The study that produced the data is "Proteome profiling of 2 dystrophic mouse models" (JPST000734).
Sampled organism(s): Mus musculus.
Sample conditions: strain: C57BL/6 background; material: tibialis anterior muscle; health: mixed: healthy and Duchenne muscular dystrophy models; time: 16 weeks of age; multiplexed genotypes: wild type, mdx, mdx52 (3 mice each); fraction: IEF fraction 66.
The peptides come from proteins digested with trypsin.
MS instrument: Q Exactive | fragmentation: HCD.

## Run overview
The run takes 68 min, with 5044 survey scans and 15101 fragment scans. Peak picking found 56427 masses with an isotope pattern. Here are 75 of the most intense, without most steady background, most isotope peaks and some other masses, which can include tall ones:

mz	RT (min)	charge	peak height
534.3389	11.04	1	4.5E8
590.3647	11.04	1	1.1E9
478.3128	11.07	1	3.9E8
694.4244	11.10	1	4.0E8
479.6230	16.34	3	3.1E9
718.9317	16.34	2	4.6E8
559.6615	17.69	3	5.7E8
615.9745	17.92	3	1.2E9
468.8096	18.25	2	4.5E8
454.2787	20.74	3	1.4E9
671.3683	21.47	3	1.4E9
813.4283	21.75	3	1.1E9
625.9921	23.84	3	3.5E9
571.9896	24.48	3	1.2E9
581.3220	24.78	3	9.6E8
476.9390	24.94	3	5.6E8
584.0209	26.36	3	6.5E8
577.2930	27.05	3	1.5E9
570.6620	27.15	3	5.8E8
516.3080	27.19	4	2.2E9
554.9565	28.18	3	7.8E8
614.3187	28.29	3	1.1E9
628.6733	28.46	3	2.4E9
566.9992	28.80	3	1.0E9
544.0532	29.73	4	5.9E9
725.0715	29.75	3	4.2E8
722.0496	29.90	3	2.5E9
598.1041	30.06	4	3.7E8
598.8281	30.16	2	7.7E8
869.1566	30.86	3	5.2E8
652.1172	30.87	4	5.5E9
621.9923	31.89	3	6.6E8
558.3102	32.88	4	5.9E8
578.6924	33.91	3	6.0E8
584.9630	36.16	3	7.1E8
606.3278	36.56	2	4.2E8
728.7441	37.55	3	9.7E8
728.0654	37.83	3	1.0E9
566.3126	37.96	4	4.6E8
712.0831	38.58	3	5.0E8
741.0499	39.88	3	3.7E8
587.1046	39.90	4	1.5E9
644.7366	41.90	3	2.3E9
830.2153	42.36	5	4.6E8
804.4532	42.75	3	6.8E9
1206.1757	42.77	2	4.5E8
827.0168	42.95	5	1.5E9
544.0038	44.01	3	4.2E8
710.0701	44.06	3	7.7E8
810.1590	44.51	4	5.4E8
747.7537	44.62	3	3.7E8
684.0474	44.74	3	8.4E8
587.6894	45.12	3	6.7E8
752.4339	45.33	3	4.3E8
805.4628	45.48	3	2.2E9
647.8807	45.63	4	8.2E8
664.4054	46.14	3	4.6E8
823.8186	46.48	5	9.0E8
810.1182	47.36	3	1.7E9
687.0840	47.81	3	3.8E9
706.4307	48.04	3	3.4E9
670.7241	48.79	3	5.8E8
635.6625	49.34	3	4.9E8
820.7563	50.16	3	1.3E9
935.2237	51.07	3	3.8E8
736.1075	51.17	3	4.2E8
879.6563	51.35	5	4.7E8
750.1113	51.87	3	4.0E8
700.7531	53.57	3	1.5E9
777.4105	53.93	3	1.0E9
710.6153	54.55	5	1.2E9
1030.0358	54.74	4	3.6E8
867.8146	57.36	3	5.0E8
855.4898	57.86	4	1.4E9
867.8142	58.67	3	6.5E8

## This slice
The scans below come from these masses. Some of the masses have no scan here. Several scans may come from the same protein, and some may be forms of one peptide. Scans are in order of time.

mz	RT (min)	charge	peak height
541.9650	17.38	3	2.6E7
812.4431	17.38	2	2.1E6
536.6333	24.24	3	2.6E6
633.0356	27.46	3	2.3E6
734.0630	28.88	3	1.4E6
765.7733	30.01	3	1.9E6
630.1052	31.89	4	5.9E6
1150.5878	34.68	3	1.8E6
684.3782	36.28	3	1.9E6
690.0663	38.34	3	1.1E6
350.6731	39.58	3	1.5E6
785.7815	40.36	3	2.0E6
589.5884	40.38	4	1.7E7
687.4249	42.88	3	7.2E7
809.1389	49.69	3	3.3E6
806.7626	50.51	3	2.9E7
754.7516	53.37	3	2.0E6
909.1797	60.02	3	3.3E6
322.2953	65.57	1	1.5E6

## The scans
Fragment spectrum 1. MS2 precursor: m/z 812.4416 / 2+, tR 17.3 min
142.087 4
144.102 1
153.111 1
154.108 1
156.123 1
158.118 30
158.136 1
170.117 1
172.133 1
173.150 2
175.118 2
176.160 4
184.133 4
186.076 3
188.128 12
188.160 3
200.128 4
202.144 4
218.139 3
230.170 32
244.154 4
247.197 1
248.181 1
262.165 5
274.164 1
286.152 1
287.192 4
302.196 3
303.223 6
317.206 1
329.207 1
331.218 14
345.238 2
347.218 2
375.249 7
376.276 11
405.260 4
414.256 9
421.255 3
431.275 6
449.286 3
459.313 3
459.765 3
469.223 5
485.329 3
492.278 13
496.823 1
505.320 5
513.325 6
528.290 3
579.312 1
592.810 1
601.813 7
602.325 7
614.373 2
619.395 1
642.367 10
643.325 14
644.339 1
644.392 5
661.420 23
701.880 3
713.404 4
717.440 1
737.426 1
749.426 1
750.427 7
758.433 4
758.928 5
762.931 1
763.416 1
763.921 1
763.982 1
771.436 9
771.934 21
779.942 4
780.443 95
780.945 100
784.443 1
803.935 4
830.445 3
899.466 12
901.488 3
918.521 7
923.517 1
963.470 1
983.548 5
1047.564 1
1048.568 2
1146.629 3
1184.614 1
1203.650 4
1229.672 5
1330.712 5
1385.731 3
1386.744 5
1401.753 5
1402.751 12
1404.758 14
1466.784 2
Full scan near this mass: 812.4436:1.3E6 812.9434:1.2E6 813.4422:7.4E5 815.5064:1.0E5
Matched peaks:
mz,ion
376.276,y1
505.320,y2
661.420,y3
918.521,y6
459.765,y6(2+)
1047.564,y7
1146.629,y8
331.218,b1
963.470,b7
644.392,y3-NH3
758.433,y4-H2O
901.488,y6-NH3
1229.672,y9-CH4SO
414.256,b2-CH4SO
513.325,b3-CH4SO
642.367,b4-CH4SO
713.404,b5-CH4SO
784.443,b6-CH4SO
899.466,b7-CH4SO
1184.614,b9-CH4SO
303.223,a1
780.443,precursor-CH4SO(2+)
803.935,precursor-NH3(2+)
230.170,tag ion
780.945,precursor-CH4SO(2+) 13C
1048.568,y7 13C
Candidates:
- [TMT6plex]-TM[Oxidation]VEAADREK[TMT6plex] (confidence 0.90)

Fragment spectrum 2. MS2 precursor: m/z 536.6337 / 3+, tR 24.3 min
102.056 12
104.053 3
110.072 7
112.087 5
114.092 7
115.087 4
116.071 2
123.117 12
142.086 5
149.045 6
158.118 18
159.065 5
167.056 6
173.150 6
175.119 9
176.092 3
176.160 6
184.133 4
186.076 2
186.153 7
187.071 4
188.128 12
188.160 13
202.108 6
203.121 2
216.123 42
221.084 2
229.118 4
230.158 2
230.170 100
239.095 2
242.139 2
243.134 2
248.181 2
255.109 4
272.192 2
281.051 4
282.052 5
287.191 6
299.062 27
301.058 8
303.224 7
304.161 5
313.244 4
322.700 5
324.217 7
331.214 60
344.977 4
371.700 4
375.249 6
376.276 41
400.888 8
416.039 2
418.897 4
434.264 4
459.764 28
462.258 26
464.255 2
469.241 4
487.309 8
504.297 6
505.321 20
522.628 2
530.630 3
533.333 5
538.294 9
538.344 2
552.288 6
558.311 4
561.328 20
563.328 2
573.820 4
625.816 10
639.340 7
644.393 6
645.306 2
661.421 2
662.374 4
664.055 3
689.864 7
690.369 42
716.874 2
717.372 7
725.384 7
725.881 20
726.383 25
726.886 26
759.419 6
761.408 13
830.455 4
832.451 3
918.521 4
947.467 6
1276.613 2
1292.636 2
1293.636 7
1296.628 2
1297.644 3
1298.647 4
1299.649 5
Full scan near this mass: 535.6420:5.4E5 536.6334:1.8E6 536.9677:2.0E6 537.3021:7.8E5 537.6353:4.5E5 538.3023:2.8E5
Relative to scan 1, this peptide measures about 15.99 Da lighter. Shared peaks include scan 1's b1, y1, y2, y3, y6 and y6(2+). Shifted by that mass: scan 1's b7 to 947.467.
Matched peaks:
mz,ion
376.276,y1
505.321,y2
661.421,y3
918.521,y6
459.764,y6(2+)
573.820,y8(2+)
639.340,y9(2+)
331.214,b1
462.258,b2
561.328,b3
690.369,b4
761.408,b5
832.451,b6
947.467,b7
552.288,b8(2+)
487.309,y2-H2O
644.393,y3-NH3
322.700,y3-NH3(2+)
759.419,y4-NH3
830.455,y5-NH3
303.224,a1
434.264,a2
533.333,a3
662.374,a4
530.630,precursor-H2O(3+)
102.056,Imm-E
104.053,Imm-M
112.087,Imm-R-NH3
230.170,tag ion
Candidates:
- [TMT6plex]-TMVEAADREK[TMT6plex] (confidence 0.99)

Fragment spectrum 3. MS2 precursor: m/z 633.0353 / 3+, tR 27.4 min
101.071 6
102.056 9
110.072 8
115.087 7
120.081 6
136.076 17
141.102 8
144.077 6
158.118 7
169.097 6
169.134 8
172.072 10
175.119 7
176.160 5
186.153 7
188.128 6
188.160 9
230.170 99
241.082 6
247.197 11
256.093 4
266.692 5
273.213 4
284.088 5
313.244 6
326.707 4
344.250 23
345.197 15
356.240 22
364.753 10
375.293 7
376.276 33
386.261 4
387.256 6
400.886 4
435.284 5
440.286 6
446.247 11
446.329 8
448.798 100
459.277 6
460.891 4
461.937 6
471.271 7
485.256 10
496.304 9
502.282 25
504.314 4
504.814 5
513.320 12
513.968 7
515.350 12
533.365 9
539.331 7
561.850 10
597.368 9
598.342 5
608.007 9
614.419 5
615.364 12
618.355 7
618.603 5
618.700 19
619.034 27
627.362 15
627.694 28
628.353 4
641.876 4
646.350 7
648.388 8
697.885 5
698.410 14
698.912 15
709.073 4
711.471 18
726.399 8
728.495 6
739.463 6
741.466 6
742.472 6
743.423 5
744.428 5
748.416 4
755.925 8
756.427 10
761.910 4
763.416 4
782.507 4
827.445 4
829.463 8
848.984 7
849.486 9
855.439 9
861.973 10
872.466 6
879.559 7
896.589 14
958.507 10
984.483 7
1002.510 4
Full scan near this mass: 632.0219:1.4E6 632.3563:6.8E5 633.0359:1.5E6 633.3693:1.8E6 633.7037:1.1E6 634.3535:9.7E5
Matched peaks:
mz,ion
376.276,y1
266.692,y2(2+)
728.495,y4
364.753,y4(2+)
896.589,y6
448.798,y6(2+)
513.320,y7(2+)
641.876,y9(2+)
698.410,y10(2+)
755.925,y11(2+)
387.256,b1
502.282,b2
615.364,b3
743.423,b4
872.466,b5
515.350,y2-NH3
614.419,y3-NH3
711.471,y4-NH3
356.240,y4-NH3(2+)
782.507,y5-NH3
879.559,y6-NH3
440.286,y6-NH3(2+)
504.314,y7-H2O(2+)
485.256,b2-NH3
598.342,b3-NH3
726.399,b4-NH3
855.439,b5-NH3
984.483,b6-NH3
627.362,precursor-NH3(3+)
101.071,Imm-Q
102.056,Imm-E
230.170,tag ion
504.814,y7-H2O(2+) 13C
627.694,precursor-NH3(3+) 13C
698.912,y10(2+) 13C
756.427,y11(2+) 13C
Candidates:
- [TMT6plex]-R[Deamidated]DLQEEPAPVRK[TMT6plex] (confidence 0.90)

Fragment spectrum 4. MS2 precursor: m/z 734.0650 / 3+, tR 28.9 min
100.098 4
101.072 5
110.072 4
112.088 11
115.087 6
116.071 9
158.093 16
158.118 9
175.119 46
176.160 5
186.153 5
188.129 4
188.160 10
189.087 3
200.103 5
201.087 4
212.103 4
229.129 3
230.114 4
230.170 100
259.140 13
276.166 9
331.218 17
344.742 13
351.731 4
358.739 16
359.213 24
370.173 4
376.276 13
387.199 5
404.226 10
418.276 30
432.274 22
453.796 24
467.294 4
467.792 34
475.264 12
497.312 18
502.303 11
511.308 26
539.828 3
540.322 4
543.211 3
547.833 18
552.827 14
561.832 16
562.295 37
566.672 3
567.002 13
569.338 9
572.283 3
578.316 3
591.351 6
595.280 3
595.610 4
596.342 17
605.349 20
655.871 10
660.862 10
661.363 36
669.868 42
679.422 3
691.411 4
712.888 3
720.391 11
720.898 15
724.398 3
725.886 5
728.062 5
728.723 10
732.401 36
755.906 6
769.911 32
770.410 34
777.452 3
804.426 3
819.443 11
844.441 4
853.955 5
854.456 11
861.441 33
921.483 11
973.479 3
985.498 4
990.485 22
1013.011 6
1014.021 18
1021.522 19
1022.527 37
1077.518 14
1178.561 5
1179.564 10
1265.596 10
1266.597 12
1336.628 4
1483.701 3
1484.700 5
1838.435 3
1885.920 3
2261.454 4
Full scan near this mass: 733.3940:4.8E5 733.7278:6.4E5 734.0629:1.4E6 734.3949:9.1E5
Matched peaks:
mz,ion
175.119,y1
276.166,y2
404.226,y3
475.264,y4
562.295,y5
661.363,y6
732.401,y7
861.441,y8
990.485,y9
1077.518,y10
1178.561,y11
1265.596,y12
1336.628,y13
1483.701,y14
359.213,b1
358.739,b2(2+)
432.274,b3(2+)
467.792,b4(2+)
511.308,b5(2+)
561.832,b6(2+)
605.349,b7(2+)
669.868,b8(2+)
769.911,b10(2+)
819.443,b11(2+)
158.093,y1-NH3
259.140,y2-NH3
387.199,y3-NH3
229.129,y4-H2O(2+)
502.303,b5-H2O(2+)
552.827,b6-H2O(2+)
596.342,b7-H2O(2+)
660.862,b8-H2O(2+)
853.955,b12-H2O(2+)
331.218,a1
189.087,internal ST
200.103,internal AQ
201.087,internal EA
212.103,internal QT-H2O
230.114,internal QT
101.072,Imm-Q
112.088,Imm-R-NH3
230.170,tag ion
770.410,b10(2+) 13C
854.456,b12-H2O(2+) 13C
1179.564,y11 13C
1266.597,y12 13C
1484.700,y14 13C
Candidates:
- [TMT6plex]-EK[TMT6plex]FASTSEEAVSAQTR via the M+1 peak (confidence 0.99)

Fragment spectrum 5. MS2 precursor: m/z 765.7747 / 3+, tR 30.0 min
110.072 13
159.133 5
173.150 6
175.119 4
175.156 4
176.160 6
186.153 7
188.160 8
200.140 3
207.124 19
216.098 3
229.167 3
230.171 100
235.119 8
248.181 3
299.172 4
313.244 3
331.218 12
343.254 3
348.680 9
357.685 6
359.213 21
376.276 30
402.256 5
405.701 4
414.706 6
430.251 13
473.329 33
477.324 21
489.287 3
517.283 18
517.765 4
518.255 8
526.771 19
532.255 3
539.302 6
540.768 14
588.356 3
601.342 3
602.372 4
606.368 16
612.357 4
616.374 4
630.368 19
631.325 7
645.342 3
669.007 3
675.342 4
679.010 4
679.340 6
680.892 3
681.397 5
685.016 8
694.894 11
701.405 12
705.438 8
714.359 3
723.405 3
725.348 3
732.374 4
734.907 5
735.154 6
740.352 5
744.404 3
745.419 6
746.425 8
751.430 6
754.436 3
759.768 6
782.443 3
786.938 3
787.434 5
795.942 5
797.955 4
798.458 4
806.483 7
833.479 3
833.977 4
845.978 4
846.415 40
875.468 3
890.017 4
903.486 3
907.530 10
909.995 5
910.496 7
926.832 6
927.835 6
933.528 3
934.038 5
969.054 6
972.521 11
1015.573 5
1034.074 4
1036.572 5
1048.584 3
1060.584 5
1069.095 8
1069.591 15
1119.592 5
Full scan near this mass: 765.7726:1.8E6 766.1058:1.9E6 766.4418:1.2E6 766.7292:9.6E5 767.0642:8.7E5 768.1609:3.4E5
Matched peaks:
mz,ion
376.276,y1
477.324,y2
606.368,y3
705.438,y4
806.483,y5
907.530,y6
1036.572,y7
754.436,y9(2+)
797.955,y10(2+)
833.479,y11(2+)
890.017,y12(2+)
933.528,y13(2+)
969.054,y14(2+)
359.213,b1
430.251,b2
517.283,b3
630.368,b4
701.405,b5
694.894,b9(2+)
745.419,b10(2+)
795.942,b11(2+)
909.995,b13(2+)
588.356,y3-H2O
612.357,b4-H2O
786.938,b11-H2O(2+)
787.434,b11-NH3(2+)
331.218,a1
402.256,a2
489.287,a3
602.372,a4
759.768,precursor-H2O(3+)
230.171,tag ion
798.458,y10(2+) 13C
833.977,y11(2+) 13C
910.496,b13(2+) 13C
934.038,y13(2+) 13C
Candidates:
- [TMT6plex]-EASLASNK[TMT6plex]ETTVETK[TMT6plex] (confidence 0.99)

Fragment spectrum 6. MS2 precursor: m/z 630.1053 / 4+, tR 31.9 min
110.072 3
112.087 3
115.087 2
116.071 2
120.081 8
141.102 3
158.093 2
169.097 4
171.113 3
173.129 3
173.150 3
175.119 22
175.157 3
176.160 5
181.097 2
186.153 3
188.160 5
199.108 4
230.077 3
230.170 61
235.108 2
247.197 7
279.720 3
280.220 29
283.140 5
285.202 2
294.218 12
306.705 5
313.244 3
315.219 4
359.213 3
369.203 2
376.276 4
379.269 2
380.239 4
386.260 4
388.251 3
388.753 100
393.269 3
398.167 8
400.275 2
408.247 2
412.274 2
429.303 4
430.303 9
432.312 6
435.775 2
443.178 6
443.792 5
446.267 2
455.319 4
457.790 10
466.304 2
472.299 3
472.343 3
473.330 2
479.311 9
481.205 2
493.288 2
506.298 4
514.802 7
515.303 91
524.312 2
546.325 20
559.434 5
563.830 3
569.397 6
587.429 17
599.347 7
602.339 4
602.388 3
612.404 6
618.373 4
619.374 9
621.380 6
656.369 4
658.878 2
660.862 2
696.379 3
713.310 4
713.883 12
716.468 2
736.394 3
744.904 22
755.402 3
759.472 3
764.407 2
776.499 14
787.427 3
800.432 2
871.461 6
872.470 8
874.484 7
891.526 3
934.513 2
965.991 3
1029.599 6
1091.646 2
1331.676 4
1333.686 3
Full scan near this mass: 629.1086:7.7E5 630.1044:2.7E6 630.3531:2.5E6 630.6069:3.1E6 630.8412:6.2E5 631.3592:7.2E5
Matched peaks:
mz,ion
175.119,y1
315.219,y3(2+)
776.499,y4
388.753,y4(2+)
891.526,y5
446.267,y5(2+)
1091.646,y7
546.325,y7(2+)
660.862,y9(2+)
696.379,y10(2+)
744.904,y11(2+)
965.991,y15(2+)
587.429,b1
294.218,b1(2+)
393.269,b3(2+)
457.790,b4(2+)
1029.599,b5
515.303,b5(2+)
563.830,b6(2+)
599.347,b7(2+)
656.369,b8(2+)
713.883,b9(2+)
764.407,b10(2+)
871.461,b12(2+)
158.093,y1-NH3
612.404,y3-NH3
306.705,y3-NH3(2+)
759.472,y4-NH3
380.239,y4-NH3(2+)
736.394,y11-NH3(2+)
506.298,b5-H2O(2+)
755.402,b10-H2O(2+)
559.434,a1
141.102,internal PA-CO
169.097,internal PA
171.113,internal PT-CO
181.097,internal PT-H2O
199.108,internal PT
230.077,internal ND
283.140,internal PAN
398.167,internal DPAN
443.178,internal PTED
455.319,internal PK[TMT6plex]
602.388,internal FPK[TMT6plex]
112.087,Imm-R-NH3
120.081,Imm-F
230.170,tag ion
Candidates:
- [TMT6plex]-K[TMT6plex]PTEDPANDTVDFPK[TMT6plex]R (confidence 0.99)

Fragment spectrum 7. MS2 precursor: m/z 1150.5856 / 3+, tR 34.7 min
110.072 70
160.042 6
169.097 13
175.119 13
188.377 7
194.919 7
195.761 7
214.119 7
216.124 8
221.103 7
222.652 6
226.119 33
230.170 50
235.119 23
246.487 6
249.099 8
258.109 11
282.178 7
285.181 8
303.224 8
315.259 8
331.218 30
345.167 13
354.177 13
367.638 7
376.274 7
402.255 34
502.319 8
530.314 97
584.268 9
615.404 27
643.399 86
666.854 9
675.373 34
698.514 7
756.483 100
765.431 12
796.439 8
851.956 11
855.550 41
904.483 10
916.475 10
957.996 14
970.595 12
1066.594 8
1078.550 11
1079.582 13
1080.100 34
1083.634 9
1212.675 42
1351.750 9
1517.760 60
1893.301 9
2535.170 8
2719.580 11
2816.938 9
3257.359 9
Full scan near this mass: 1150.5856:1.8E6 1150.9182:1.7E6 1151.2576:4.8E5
Matched peaks:
mz,ion
175.119,y1
675.373,y7
904.483,y10
1078.550,y12
1517.760,y17
331.218,b1
402.255,b2
530.314,b3
643.399,b4
756.483,b5
855.550,b6
1083.634,b8
1212.675,b9
851.956,b13(2+)
916.475,b14(2+)
666.854,b10-NH3(2+)
957.996,b15-H2O(2+)
303.224,a1
502.319,a3
615.404,a4
169.097,internal PA
214.119,internal VN
226.119,internal PQ
235.119,internal HP
258.109,internal QE
354.177,internal PQQ
584.268,internal PQQET
110.072,Imm-H
230.170,tag ion
Candidates:
- [TMT6plex]-TAQIIVNNEHPQQETPAAEASSGATTGTVAAR (confidence 0.90)

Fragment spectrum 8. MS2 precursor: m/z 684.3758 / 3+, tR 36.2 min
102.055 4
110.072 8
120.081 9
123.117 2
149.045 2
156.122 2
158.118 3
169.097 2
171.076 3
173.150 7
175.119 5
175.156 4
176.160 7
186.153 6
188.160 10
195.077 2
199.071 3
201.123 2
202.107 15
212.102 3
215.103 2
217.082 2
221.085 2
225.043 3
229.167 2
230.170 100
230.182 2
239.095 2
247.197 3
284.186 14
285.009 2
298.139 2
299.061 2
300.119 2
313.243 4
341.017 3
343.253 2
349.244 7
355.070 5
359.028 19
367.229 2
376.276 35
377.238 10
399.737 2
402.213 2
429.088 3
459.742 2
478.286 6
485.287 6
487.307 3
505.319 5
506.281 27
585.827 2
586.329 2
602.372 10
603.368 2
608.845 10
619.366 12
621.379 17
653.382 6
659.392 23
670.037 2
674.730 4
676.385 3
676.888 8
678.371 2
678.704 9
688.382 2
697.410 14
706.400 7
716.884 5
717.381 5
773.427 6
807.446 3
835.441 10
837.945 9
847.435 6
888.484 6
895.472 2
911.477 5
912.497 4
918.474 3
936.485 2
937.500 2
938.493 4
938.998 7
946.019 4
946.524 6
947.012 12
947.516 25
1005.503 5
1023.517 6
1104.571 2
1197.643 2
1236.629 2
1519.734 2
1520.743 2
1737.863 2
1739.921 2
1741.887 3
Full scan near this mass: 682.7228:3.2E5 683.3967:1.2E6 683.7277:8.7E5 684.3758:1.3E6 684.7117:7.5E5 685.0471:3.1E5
Matched peaks:
mz,ion
376.276,y1
505.319,y2
602.372,y3
659.392,y4
608.845,y9(2+)
716.884,y11(2+)
773.427,y12(2+)
837.945,y13(2+)
377.238,b1
506.281,b2
619.366,b3
706.400,b4
835.441,b5
936.485,b6
1023.517,b7
1236.629,b9
487.307,y2-H2O
399.737,y5-NH3(2+)
688.382,b4-H2O
918.474,b6-H2O
1005.503,b7-H2O
1104.571,b8-H2O
349.244,a1
478.286,a2
807.446,a5
678.371,precursor-H2O(3+)
678.704,precursor-NH3(3+)
102.055,Imm-E
120.081,Imm-F
230.170,tag ion
717.381,y11(2+) 13C
Candidates:
- [TMT6plex]-FEISETSVNRGPEK[TMT6plex] (confidence 0.99)

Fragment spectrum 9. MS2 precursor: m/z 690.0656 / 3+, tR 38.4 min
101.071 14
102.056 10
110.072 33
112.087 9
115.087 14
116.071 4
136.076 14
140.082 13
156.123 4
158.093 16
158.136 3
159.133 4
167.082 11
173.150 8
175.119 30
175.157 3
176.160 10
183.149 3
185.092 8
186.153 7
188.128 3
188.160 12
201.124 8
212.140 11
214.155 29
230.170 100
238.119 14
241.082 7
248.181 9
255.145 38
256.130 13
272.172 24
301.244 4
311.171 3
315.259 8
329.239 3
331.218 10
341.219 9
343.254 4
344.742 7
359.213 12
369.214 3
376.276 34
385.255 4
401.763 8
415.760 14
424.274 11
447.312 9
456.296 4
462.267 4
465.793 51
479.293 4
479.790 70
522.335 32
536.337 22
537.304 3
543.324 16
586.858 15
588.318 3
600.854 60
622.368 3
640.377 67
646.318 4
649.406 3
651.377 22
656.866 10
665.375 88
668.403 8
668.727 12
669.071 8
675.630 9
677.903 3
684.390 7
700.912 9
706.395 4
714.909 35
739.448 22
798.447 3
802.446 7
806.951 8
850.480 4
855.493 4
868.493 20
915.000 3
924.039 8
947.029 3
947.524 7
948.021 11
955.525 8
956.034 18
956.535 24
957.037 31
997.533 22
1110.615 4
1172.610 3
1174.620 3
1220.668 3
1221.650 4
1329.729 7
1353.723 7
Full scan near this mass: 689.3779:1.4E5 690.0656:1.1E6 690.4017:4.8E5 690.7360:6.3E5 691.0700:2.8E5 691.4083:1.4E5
Matched peaks:
mz,ion
175.119,y1
272.172,y2
385.255,y3
456.296,y4
543.324,y5
640.377,y6
739.448,y7
868.493,y8
997.533,y9
1110.615,y10
855.493,y13(2+)
359.213,b1
415.760,b3(2+)
479.790,b4(2+)
536.337,b5(2+)
600.854,b6(2+)
665.375,b7(2+)
714.909,b8(2+)
806.951,b10(2+)
158.093,y1-NH3
255.145,y2-NH3
622.368,y6-H2O
850.480,y8-H2O
1220.668,y11-H2O
1221.650,y11-NH3
656.866,b7-NH3(2+)
706.395,b8-NH3(2+)
331.218,a1
684.390,precursor-NH3(3+)
167.082,internal PS-H2O
185.092,internal PS
238.119,internal PSA-H2O
256.130,internal PSA
369.214,internal PSAL
101.071,Imm-Q
102.056,Imm-E
112.087,Imm-R-NH3
230.170,tag ion
Candidates:
- [TMT6plex]-EK[TMT6plex]NQLEEVPSALPR (confidence 0.99)

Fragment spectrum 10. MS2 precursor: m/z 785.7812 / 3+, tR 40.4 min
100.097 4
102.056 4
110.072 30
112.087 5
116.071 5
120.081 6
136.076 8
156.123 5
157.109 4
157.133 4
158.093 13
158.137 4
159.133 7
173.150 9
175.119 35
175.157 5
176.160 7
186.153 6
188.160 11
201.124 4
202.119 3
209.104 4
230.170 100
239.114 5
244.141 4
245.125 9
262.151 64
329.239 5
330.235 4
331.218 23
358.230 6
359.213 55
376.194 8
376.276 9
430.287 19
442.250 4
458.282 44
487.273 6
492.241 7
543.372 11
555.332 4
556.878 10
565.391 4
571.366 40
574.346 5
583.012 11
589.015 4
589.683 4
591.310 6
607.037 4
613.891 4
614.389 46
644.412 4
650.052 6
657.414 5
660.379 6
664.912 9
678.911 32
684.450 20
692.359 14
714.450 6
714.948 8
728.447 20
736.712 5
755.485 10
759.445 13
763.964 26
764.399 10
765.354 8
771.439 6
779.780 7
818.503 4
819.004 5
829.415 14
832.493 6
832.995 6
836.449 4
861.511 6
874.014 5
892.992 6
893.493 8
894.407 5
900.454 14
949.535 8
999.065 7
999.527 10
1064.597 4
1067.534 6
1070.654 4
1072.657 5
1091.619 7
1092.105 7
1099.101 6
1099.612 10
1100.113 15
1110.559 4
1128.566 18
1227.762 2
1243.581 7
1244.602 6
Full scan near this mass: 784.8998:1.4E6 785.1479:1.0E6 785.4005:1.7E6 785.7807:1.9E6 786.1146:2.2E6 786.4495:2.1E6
Matched peaks:
mz,ion
175.119,y1
262.151,y2
492.241,y4
591.310,y5
692.359,y6
829.415,y7
900.454,y8
999.527,y9
1128.566,y10
836.449,y13(2+)
892.992,y14(2+)
949.535,y15(2+)
999.065,y16(2+)
359.213,b1
458.282,b2
571.366,b3
684.450,b4
755.485,b5
556.878,b6(2+)
1227.762,b7
614.389,b7(2+)
678.911,b8(2+)
728.447,b9(2+)
763.964,b10(2+)
832.493,b11(2+)
157.109,y1-H2O
158.093,y1-NH3
244.141,y2-H2O
245.125,y2-NH3
1110.559,y10-H2O
874.014,b12-H2O(2+)
331.218,a1
430.287,a2
543.372,a3
779.780,precursor-H2O(3+)
201.124,internal TV
209.104,internal AH
239.114,internal HT
657.414,internal IAK[TMT6plex]D
102.056,Imm-E
110.072,Imm-H
112.087,Imm-R-NH3
230.170,tag ion
832.995,b11(2+) 13C
893.493,y14(2+) 13C
Candidates:
- [TMT6plex]-EVIIAK[TMT6plex]DEVAHTVTESR (confidence 0.99)

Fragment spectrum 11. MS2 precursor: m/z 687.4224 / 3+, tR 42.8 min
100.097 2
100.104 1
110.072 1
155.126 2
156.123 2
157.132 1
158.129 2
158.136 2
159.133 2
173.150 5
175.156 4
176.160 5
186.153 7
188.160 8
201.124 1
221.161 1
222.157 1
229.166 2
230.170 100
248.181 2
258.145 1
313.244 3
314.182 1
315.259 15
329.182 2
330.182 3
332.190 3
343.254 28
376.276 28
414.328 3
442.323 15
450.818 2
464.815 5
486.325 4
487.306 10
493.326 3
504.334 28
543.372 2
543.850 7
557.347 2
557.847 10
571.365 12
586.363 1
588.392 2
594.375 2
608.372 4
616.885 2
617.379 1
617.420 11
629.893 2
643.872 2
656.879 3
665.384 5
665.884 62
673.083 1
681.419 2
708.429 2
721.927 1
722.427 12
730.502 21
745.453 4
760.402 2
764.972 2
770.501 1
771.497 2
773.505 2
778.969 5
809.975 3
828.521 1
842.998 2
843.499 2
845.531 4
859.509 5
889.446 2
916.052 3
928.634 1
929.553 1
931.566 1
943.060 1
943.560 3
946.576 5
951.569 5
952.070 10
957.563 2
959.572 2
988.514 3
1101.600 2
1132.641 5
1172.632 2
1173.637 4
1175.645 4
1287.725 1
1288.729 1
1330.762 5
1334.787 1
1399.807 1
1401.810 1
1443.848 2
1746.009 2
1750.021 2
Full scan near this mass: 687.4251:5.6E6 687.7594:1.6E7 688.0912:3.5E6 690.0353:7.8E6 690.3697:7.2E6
Matched peaks:
mz,ion
376.276,y1
504.334,y2
617.420,y3
730.502,y4
845.531,y5
946.576,y6
1132.641,y8
745.453,y9(2+)
809.975,y10(2+)
859.509,y11(2+)
343.254,b1
442.323,b2
571.365,b3
464.815,b4(2+)
493.326,b5(2+)
557.847,b6(2+)
608.372,b7(2+)
1330.762,b8
665.884,b8(2+)
1443.848,b9
722.427,b9(2+)
778.969,b10(2+)
842.998,b11(2+)
486.325,y2-H2O
487.306,y2-NH3
929.553,y6-NH3
656.879,b8-H2O(2+)
315.259,a1
414.328,a2
543.372,a3
681.419,precursor-H2O(3+)
230.170,tag ion
843.499,b11(2+) 13C
Candidates:
- [TMT6plex]-LVEK[TMT6plex]GETDLIQK[TMT6plex] (confidence 0.99)

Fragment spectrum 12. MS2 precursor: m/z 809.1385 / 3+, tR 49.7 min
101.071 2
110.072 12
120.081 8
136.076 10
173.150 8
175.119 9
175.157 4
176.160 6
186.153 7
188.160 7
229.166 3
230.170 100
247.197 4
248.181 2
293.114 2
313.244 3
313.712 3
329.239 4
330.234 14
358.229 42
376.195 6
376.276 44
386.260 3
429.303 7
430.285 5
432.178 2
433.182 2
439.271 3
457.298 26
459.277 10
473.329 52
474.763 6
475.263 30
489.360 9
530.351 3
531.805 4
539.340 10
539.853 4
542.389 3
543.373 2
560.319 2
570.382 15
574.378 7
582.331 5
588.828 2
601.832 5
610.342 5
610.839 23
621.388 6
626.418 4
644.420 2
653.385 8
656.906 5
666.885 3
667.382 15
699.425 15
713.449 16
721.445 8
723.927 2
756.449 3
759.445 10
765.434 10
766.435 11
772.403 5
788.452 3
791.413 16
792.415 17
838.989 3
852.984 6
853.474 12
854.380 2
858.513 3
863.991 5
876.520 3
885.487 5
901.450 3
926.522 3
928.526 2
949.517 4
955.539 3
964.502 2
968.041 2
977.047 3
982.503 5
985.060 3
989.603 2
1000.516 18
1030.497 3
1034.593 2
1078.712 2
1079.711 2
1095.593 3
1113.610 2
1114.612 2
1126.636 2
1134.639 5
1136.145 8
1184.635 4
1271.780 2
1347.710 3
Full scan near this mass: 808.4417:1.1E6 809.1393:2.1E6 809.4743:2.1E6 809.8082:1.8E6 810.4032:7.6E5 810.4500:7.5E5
Matched peaks:
mz,ion
376.276,y1
473.329,y2
574.378,y3
721.445,y4
1078.712,y5
539.853,y5(2+)
621.388,y6(2+)
656.906,y7(2+)
713.449,y8(2+)
863.991,y11(2+)
985.060,y13(2+)
1034.593,y14(2+)
358.229,b1
457.298,b2
570.382,b3
699.425,b4
756.449,b5
885.487,b6
1000.516,b7
1113.610,b8
1184.635,b9
1347.710,b10
852.984,b11(2+)
926.522,b12(2+)
977.047,b13(2+)
982.503,b7-H2O
1095.593,b8-H2O
968.041,b13-H2O(2+)
330.234,a1
429.303,a2
542.389,a3
101.071,Imm-Q
120.081,Imm-F
136.076,Imm-Y
230.170,tag ion
1079.711,y5 13C
1114.612,b8 13C
Candidates:
- [TMT6plex]-QVLEGEDIAYK[TMT6plex]FTPK[TMT6plex] (confidence 0.99)

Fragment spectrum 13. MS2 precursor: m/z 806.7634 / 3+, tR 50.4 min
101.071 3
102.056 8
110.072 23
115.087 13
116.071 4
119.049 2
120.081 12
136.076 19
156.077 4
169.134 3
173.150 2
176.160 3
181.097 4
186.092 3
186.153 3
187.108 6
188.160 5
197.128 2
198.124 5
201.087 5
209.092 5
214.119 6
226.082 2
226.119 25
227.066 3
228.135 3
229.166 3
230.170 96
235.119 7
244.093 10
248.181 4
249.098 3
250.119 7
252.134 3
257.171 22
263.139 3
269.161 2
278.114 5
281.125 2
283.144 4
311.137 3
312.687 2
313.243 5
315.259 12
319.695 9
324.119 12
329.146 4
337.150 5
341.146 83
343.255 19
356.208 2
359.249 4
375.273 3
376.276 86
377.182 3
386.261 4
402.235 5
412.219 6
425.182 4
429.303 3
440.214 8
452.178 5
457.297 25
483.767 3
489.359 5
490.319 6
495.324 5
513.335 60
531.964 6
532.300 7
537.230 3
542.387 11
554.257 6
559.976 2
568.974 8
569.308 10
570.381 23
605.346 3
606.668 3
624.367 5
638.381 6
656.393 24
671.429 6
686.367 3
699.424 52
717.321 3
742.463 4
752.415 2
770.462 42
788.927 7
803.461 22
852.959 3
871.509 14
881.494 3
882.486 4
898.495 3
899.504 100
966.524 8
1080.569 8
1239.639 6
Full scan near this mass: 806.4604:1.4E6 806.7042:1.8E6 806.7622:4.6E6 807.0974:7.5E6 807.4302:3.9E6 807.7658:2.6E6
Matched peaks:
mz,ion
376.276,y1
513.335,y2
257.171,y2(2+)
656.393,y3
803.461,y4
402.235,y4(2+)
966.524,y5
483.767,y5(2+)
1080.569,y6
343.255,b1
457.297,b2
570.381,b3
699.424,b4
770.462,b5
899.504,b6
1239.639,b9
359.249,y1-NH3
495.324,y2-H2O
638.381,y3-H2O
319.695,y3-H2O(2+)
881.494,b6-H2O
882.486,b6-NH3
315.259,a1
429.303,a2
542.387,a3
671.429,a4
742.463,a5
871.509,a6
198.124,internal PQ-CO
201.087,internal EA
214.119,internal VN
226.119,internal PQ
228.135,internal NL
244.093,internal QD
250.119,internal NY-CO
278.114,internal NY
281.125,internal E[Methyl]H
283.144,internal YF-CO
311.137,internal YF
329.146,internal DVN
341.146,internal PQD
377.182,internal VNY
425.182,internal NYF
440.214,internal PQDV
554.257,internal PQDVN
717.321,internal PQDVNY
101.071,Imm-Q
102.056,Imm-E
110.072,Imm-H
120.081,Imm-F
136.076,Imm-Y
230.170,tag ion
Candidates:
- [TMT6plex]-INLEAEPQDVNYFE[Methyl]HK[TMT6plex] (confidence 0.90)

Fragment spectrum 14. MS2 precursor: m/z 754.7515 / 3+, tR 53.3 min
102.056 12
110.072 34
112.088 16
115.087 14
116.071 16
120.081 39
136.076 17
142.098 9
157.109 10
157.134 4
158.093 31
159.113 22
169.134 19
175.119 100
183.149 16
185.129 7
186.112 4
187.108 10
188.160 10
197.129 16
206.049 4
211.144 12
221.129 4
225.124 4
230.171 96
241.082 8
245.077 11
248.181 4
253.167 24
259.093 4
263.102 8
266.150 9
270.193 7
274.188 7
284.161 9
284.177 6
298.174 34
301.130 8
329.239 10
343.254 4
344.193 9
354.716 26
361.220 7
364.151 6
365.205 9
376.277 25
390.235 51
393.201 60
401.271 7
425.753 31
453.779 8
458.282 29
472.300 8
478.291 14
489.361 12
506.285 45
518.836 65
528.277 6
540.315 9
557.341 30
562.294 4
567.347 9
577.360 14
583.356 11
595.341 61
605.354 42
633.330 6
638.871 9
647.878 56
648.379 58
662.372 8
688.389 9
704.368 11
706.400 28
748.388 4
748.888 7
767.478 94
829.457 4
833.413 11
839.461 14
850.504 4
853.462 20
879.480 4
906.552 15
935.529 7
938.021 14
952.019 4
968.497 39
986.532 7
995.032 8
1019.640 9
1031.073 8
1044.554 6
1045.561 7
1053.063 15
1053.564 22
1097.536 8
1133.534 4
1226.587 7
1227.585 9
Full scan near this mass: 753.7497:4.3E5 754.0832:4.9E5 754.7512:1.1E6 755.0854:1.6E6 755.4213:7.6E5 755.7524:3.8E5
Matched peaks:
mz,ion
175.119,y1
274.188,y2
361.220,y3
557.341,y5
767.478,y7
518.836,y9(2+)
583.356,y10(2+)
647.878,y11(2+)
829.457,y14(2+)
935.529,y16(2+)
393.201,b1
506.285,b2
605.354,b3
706.400,b4
853.462,b5
968.497,b6
1097.536,b7
1226.587,b8
748.388,b10(2+)
995.032,b15(2+)
157.109,y1-H2O
158.093,y1-NH3
344.193,y3-NH3
540.315,y5-NH3
906.552,y8-NH3
453.779,y8-NH3(2+)
1019.640,y9-NH3
638.871,y11-H2O(2+)
688.389,b4-H2O
365.205,a1
478.291,a2
577.360,a3
159.113,internal VS-CO
169.134,internal PV-CO
183.149,internal PL-CO
187.108,internal VS
197.129,internal PV
211.144,internal PL
241.082,internal EE-H2O
245.077,internal DE
259.093,internal EE
263.102,internal FD
266.150,internal PVS-H2O
270.193,internal LR
284.161,internal PVS
364.151,internal TFD
528.277,internal EELR
102.056,Imm-E
112.088,Imm-R-NH3
120.081,Imm-F
230.171,tag ion
648.379,y11(2+) 13C
748.888,b10(2+) 13C
1227.585,b8 13C
Candidates:
- [TMT6plex]-M[Dioxidation]LVTFDEELRPLPVSVR (confidence 0.90)

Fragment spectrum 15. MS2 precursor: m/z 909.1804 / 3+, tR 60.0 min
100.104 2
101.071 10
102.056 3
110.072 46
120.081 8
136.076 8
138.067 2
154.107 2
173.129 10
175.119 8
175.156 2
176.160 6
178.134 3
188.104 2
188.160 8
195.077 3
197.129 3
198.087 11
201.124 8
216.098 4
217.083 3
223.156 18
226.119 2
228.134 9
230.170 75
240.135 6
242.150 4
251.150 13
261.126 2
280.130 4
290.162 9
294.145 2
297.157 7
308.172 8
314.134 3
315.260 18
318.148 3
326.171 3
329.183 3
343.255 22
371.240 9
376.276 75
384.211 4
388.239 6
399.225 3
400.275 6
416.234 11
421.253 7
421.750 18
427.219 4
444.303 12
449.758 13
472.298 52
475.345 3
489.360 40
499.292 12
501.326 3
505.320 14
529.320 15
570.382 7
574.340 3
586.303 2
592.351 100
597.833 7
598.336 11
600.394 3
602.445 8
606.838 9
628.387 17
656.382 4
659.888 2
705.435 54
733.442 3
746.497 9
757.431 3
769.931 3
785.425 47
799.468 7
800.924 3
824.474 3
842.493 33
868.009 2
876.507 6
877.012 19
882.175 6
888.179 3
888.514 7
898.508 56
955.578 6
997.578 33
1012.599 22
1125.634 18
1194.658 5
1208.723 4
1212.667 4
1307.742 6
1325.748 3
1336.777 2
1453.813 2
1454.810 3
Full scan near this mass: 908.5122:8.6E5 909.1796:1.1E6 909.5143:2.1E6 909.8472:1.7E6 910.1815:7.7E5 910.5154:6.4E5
Matched peaks:
mz,ion
376.276,y1
505.320,y2
592.351,y3
705.435,y4
842.493,y5
421.750,y5(2+)
955.578,y6
1012.599,y7
757.431,y11(2+)
343.255,b1
472.298,b2
656.382,b4
785.425,b5
898.508,b6
997.578,b7
1125.634,b8
1212.667,b9
1325.748,b10
1453.813,b11
574.340,y3-H2O
1208.723,y9-CH4SO
1336.777,y10-CH4SO
1194.658,b9-H2O
1307.742,b10-H2O
315.260,a1
444.303,a2
628.387,a4
173.129,internal SL-CO
188.104,internal QS-CO
198.087,internal QS-H2O
201.124,internal SL
216.098,internal QS
217.083,internal SE
223.156,internal LH-CO
228.134,internal VQ
242.150,internal LQ
251.150,internal LH
261.126,internal M[Oxidation]L
308.172,internal GLH
314.134,internal EPS
318.148,internal M[Oxidation]LG
329.183,internal QSL
421.253,internal LGLH
427.219,internal PSEI
101.071,Imm-Q
102.056,Imm-E
110.072,Imm-H
230.170,tag ion
1454.810,b11 13C
Candidates:
- [TMT6plex]-IEPSEIVQSLQM[Oxidation]LGLHISEK[TMT6plex] (confidence 0.99)

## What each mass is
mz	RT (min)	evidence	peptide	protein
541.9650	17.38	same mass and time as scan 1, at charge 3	[TMT6plex]-TM[Oxidation]VEAADREK[TMT6plex]	Clip1
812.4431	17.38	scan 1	[TMT6plex]-TM[Oxidation]VEAADREK[TMT6plex]	Clip1
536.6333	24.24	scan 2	[TMT6plex]-TMVEAADREK[TMT6plex]	Clip1
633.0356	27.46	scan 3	[TMT6plex]-R[Deamidated]DLQEEPAPVRK[TMT6plex]	Lrpprc
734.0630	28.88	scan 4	[TMT6plex]-EK[TMT6plex]FASTSEEAVSAQTR via the M+1 peak	Clip1
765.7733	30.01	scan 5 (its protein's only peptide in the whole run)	[TMT6plex]-EASLASNK[TMT6plex]ETTVETK[TMT6plex]	Prg4 (rests on one peptide)
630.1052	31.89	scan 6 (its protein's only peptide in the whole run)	[TMT6plex]-K[TMT6plex]PTEDPANDTVDFPK[TMT6plex]R	Ctnnd1 (rests on one peptide)
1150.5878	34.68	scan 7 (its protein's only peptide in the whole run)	[TMT6plex]-TAQIIVNNEHPQQETPAAEASSGATTGTVAAR	Efemp1 (rests on one peptide)
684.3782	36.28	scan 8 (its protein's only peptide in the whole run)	[TMT6plex]-FEISETSVNRGPEK[TMT6plex]	Rps6kb1 (rests on one peptide)
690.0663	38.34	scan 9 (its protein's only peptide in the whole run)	[TMT6plex]-EK[TMT6plex]NQLEEVPSALPR	Prelp (rests on one peptide)
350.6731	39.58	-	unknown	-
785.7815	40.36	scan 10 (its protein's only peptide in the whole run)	[TMT6plex]-EVIIAK[TMT6plex]DEVAHTVTESR	Akt2 (rests on one peptide)
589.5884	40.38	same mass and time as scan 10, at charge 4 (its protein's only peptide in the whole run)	[TMT6plex]-EVIIAK[TMT6plex]DEVAHTVTESR	Akt2 (rests on one peptide)
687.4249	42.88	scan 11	[TMT6plex]-LVEK[TMT6plex]GETDLIQK[TMT6plex]	Lrpprc
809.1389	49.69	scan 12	[TMT6plex]-QVLEGEDIAYK[TMT6plex]FTPK[TMT6plex]	Lmnb2
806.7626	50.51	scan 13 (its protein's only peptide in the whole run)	[TMT6plex]-INLEAEPQDVNYFE[Methyl]HK[TMT6plex]	Pdlim3 (rests on one peptide)
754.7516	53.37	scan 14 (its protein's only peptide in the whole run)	[TMT6plex]-M[Dioxidation]LVTFDEELRPLPVSVR	Psmd2 (rests on one peptide)
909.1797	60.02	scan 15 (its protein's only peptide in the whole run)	[TMT6plex]-IEPSEIVQSLQM[Oxidation]LGLHISEK[TMT6plex]	Slc25a24 (rests on one peptide)
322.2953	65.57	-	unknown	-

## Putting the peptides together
- Scans 1, 2 and 4: 2 peptides of CAP-Gly domain-containing linker protein 1 (Clip1, Q922J3). These scans cover residues 414-423 and 811-826 of its 1391 residues.
- Scans 3 and 11: 2 peptides of Leucine-rich PPR motif-containing protein, mitochondrial (Lrpprc, Q6PB66). These scans cover residues 66-77 and 864-875 of its 1392 residues.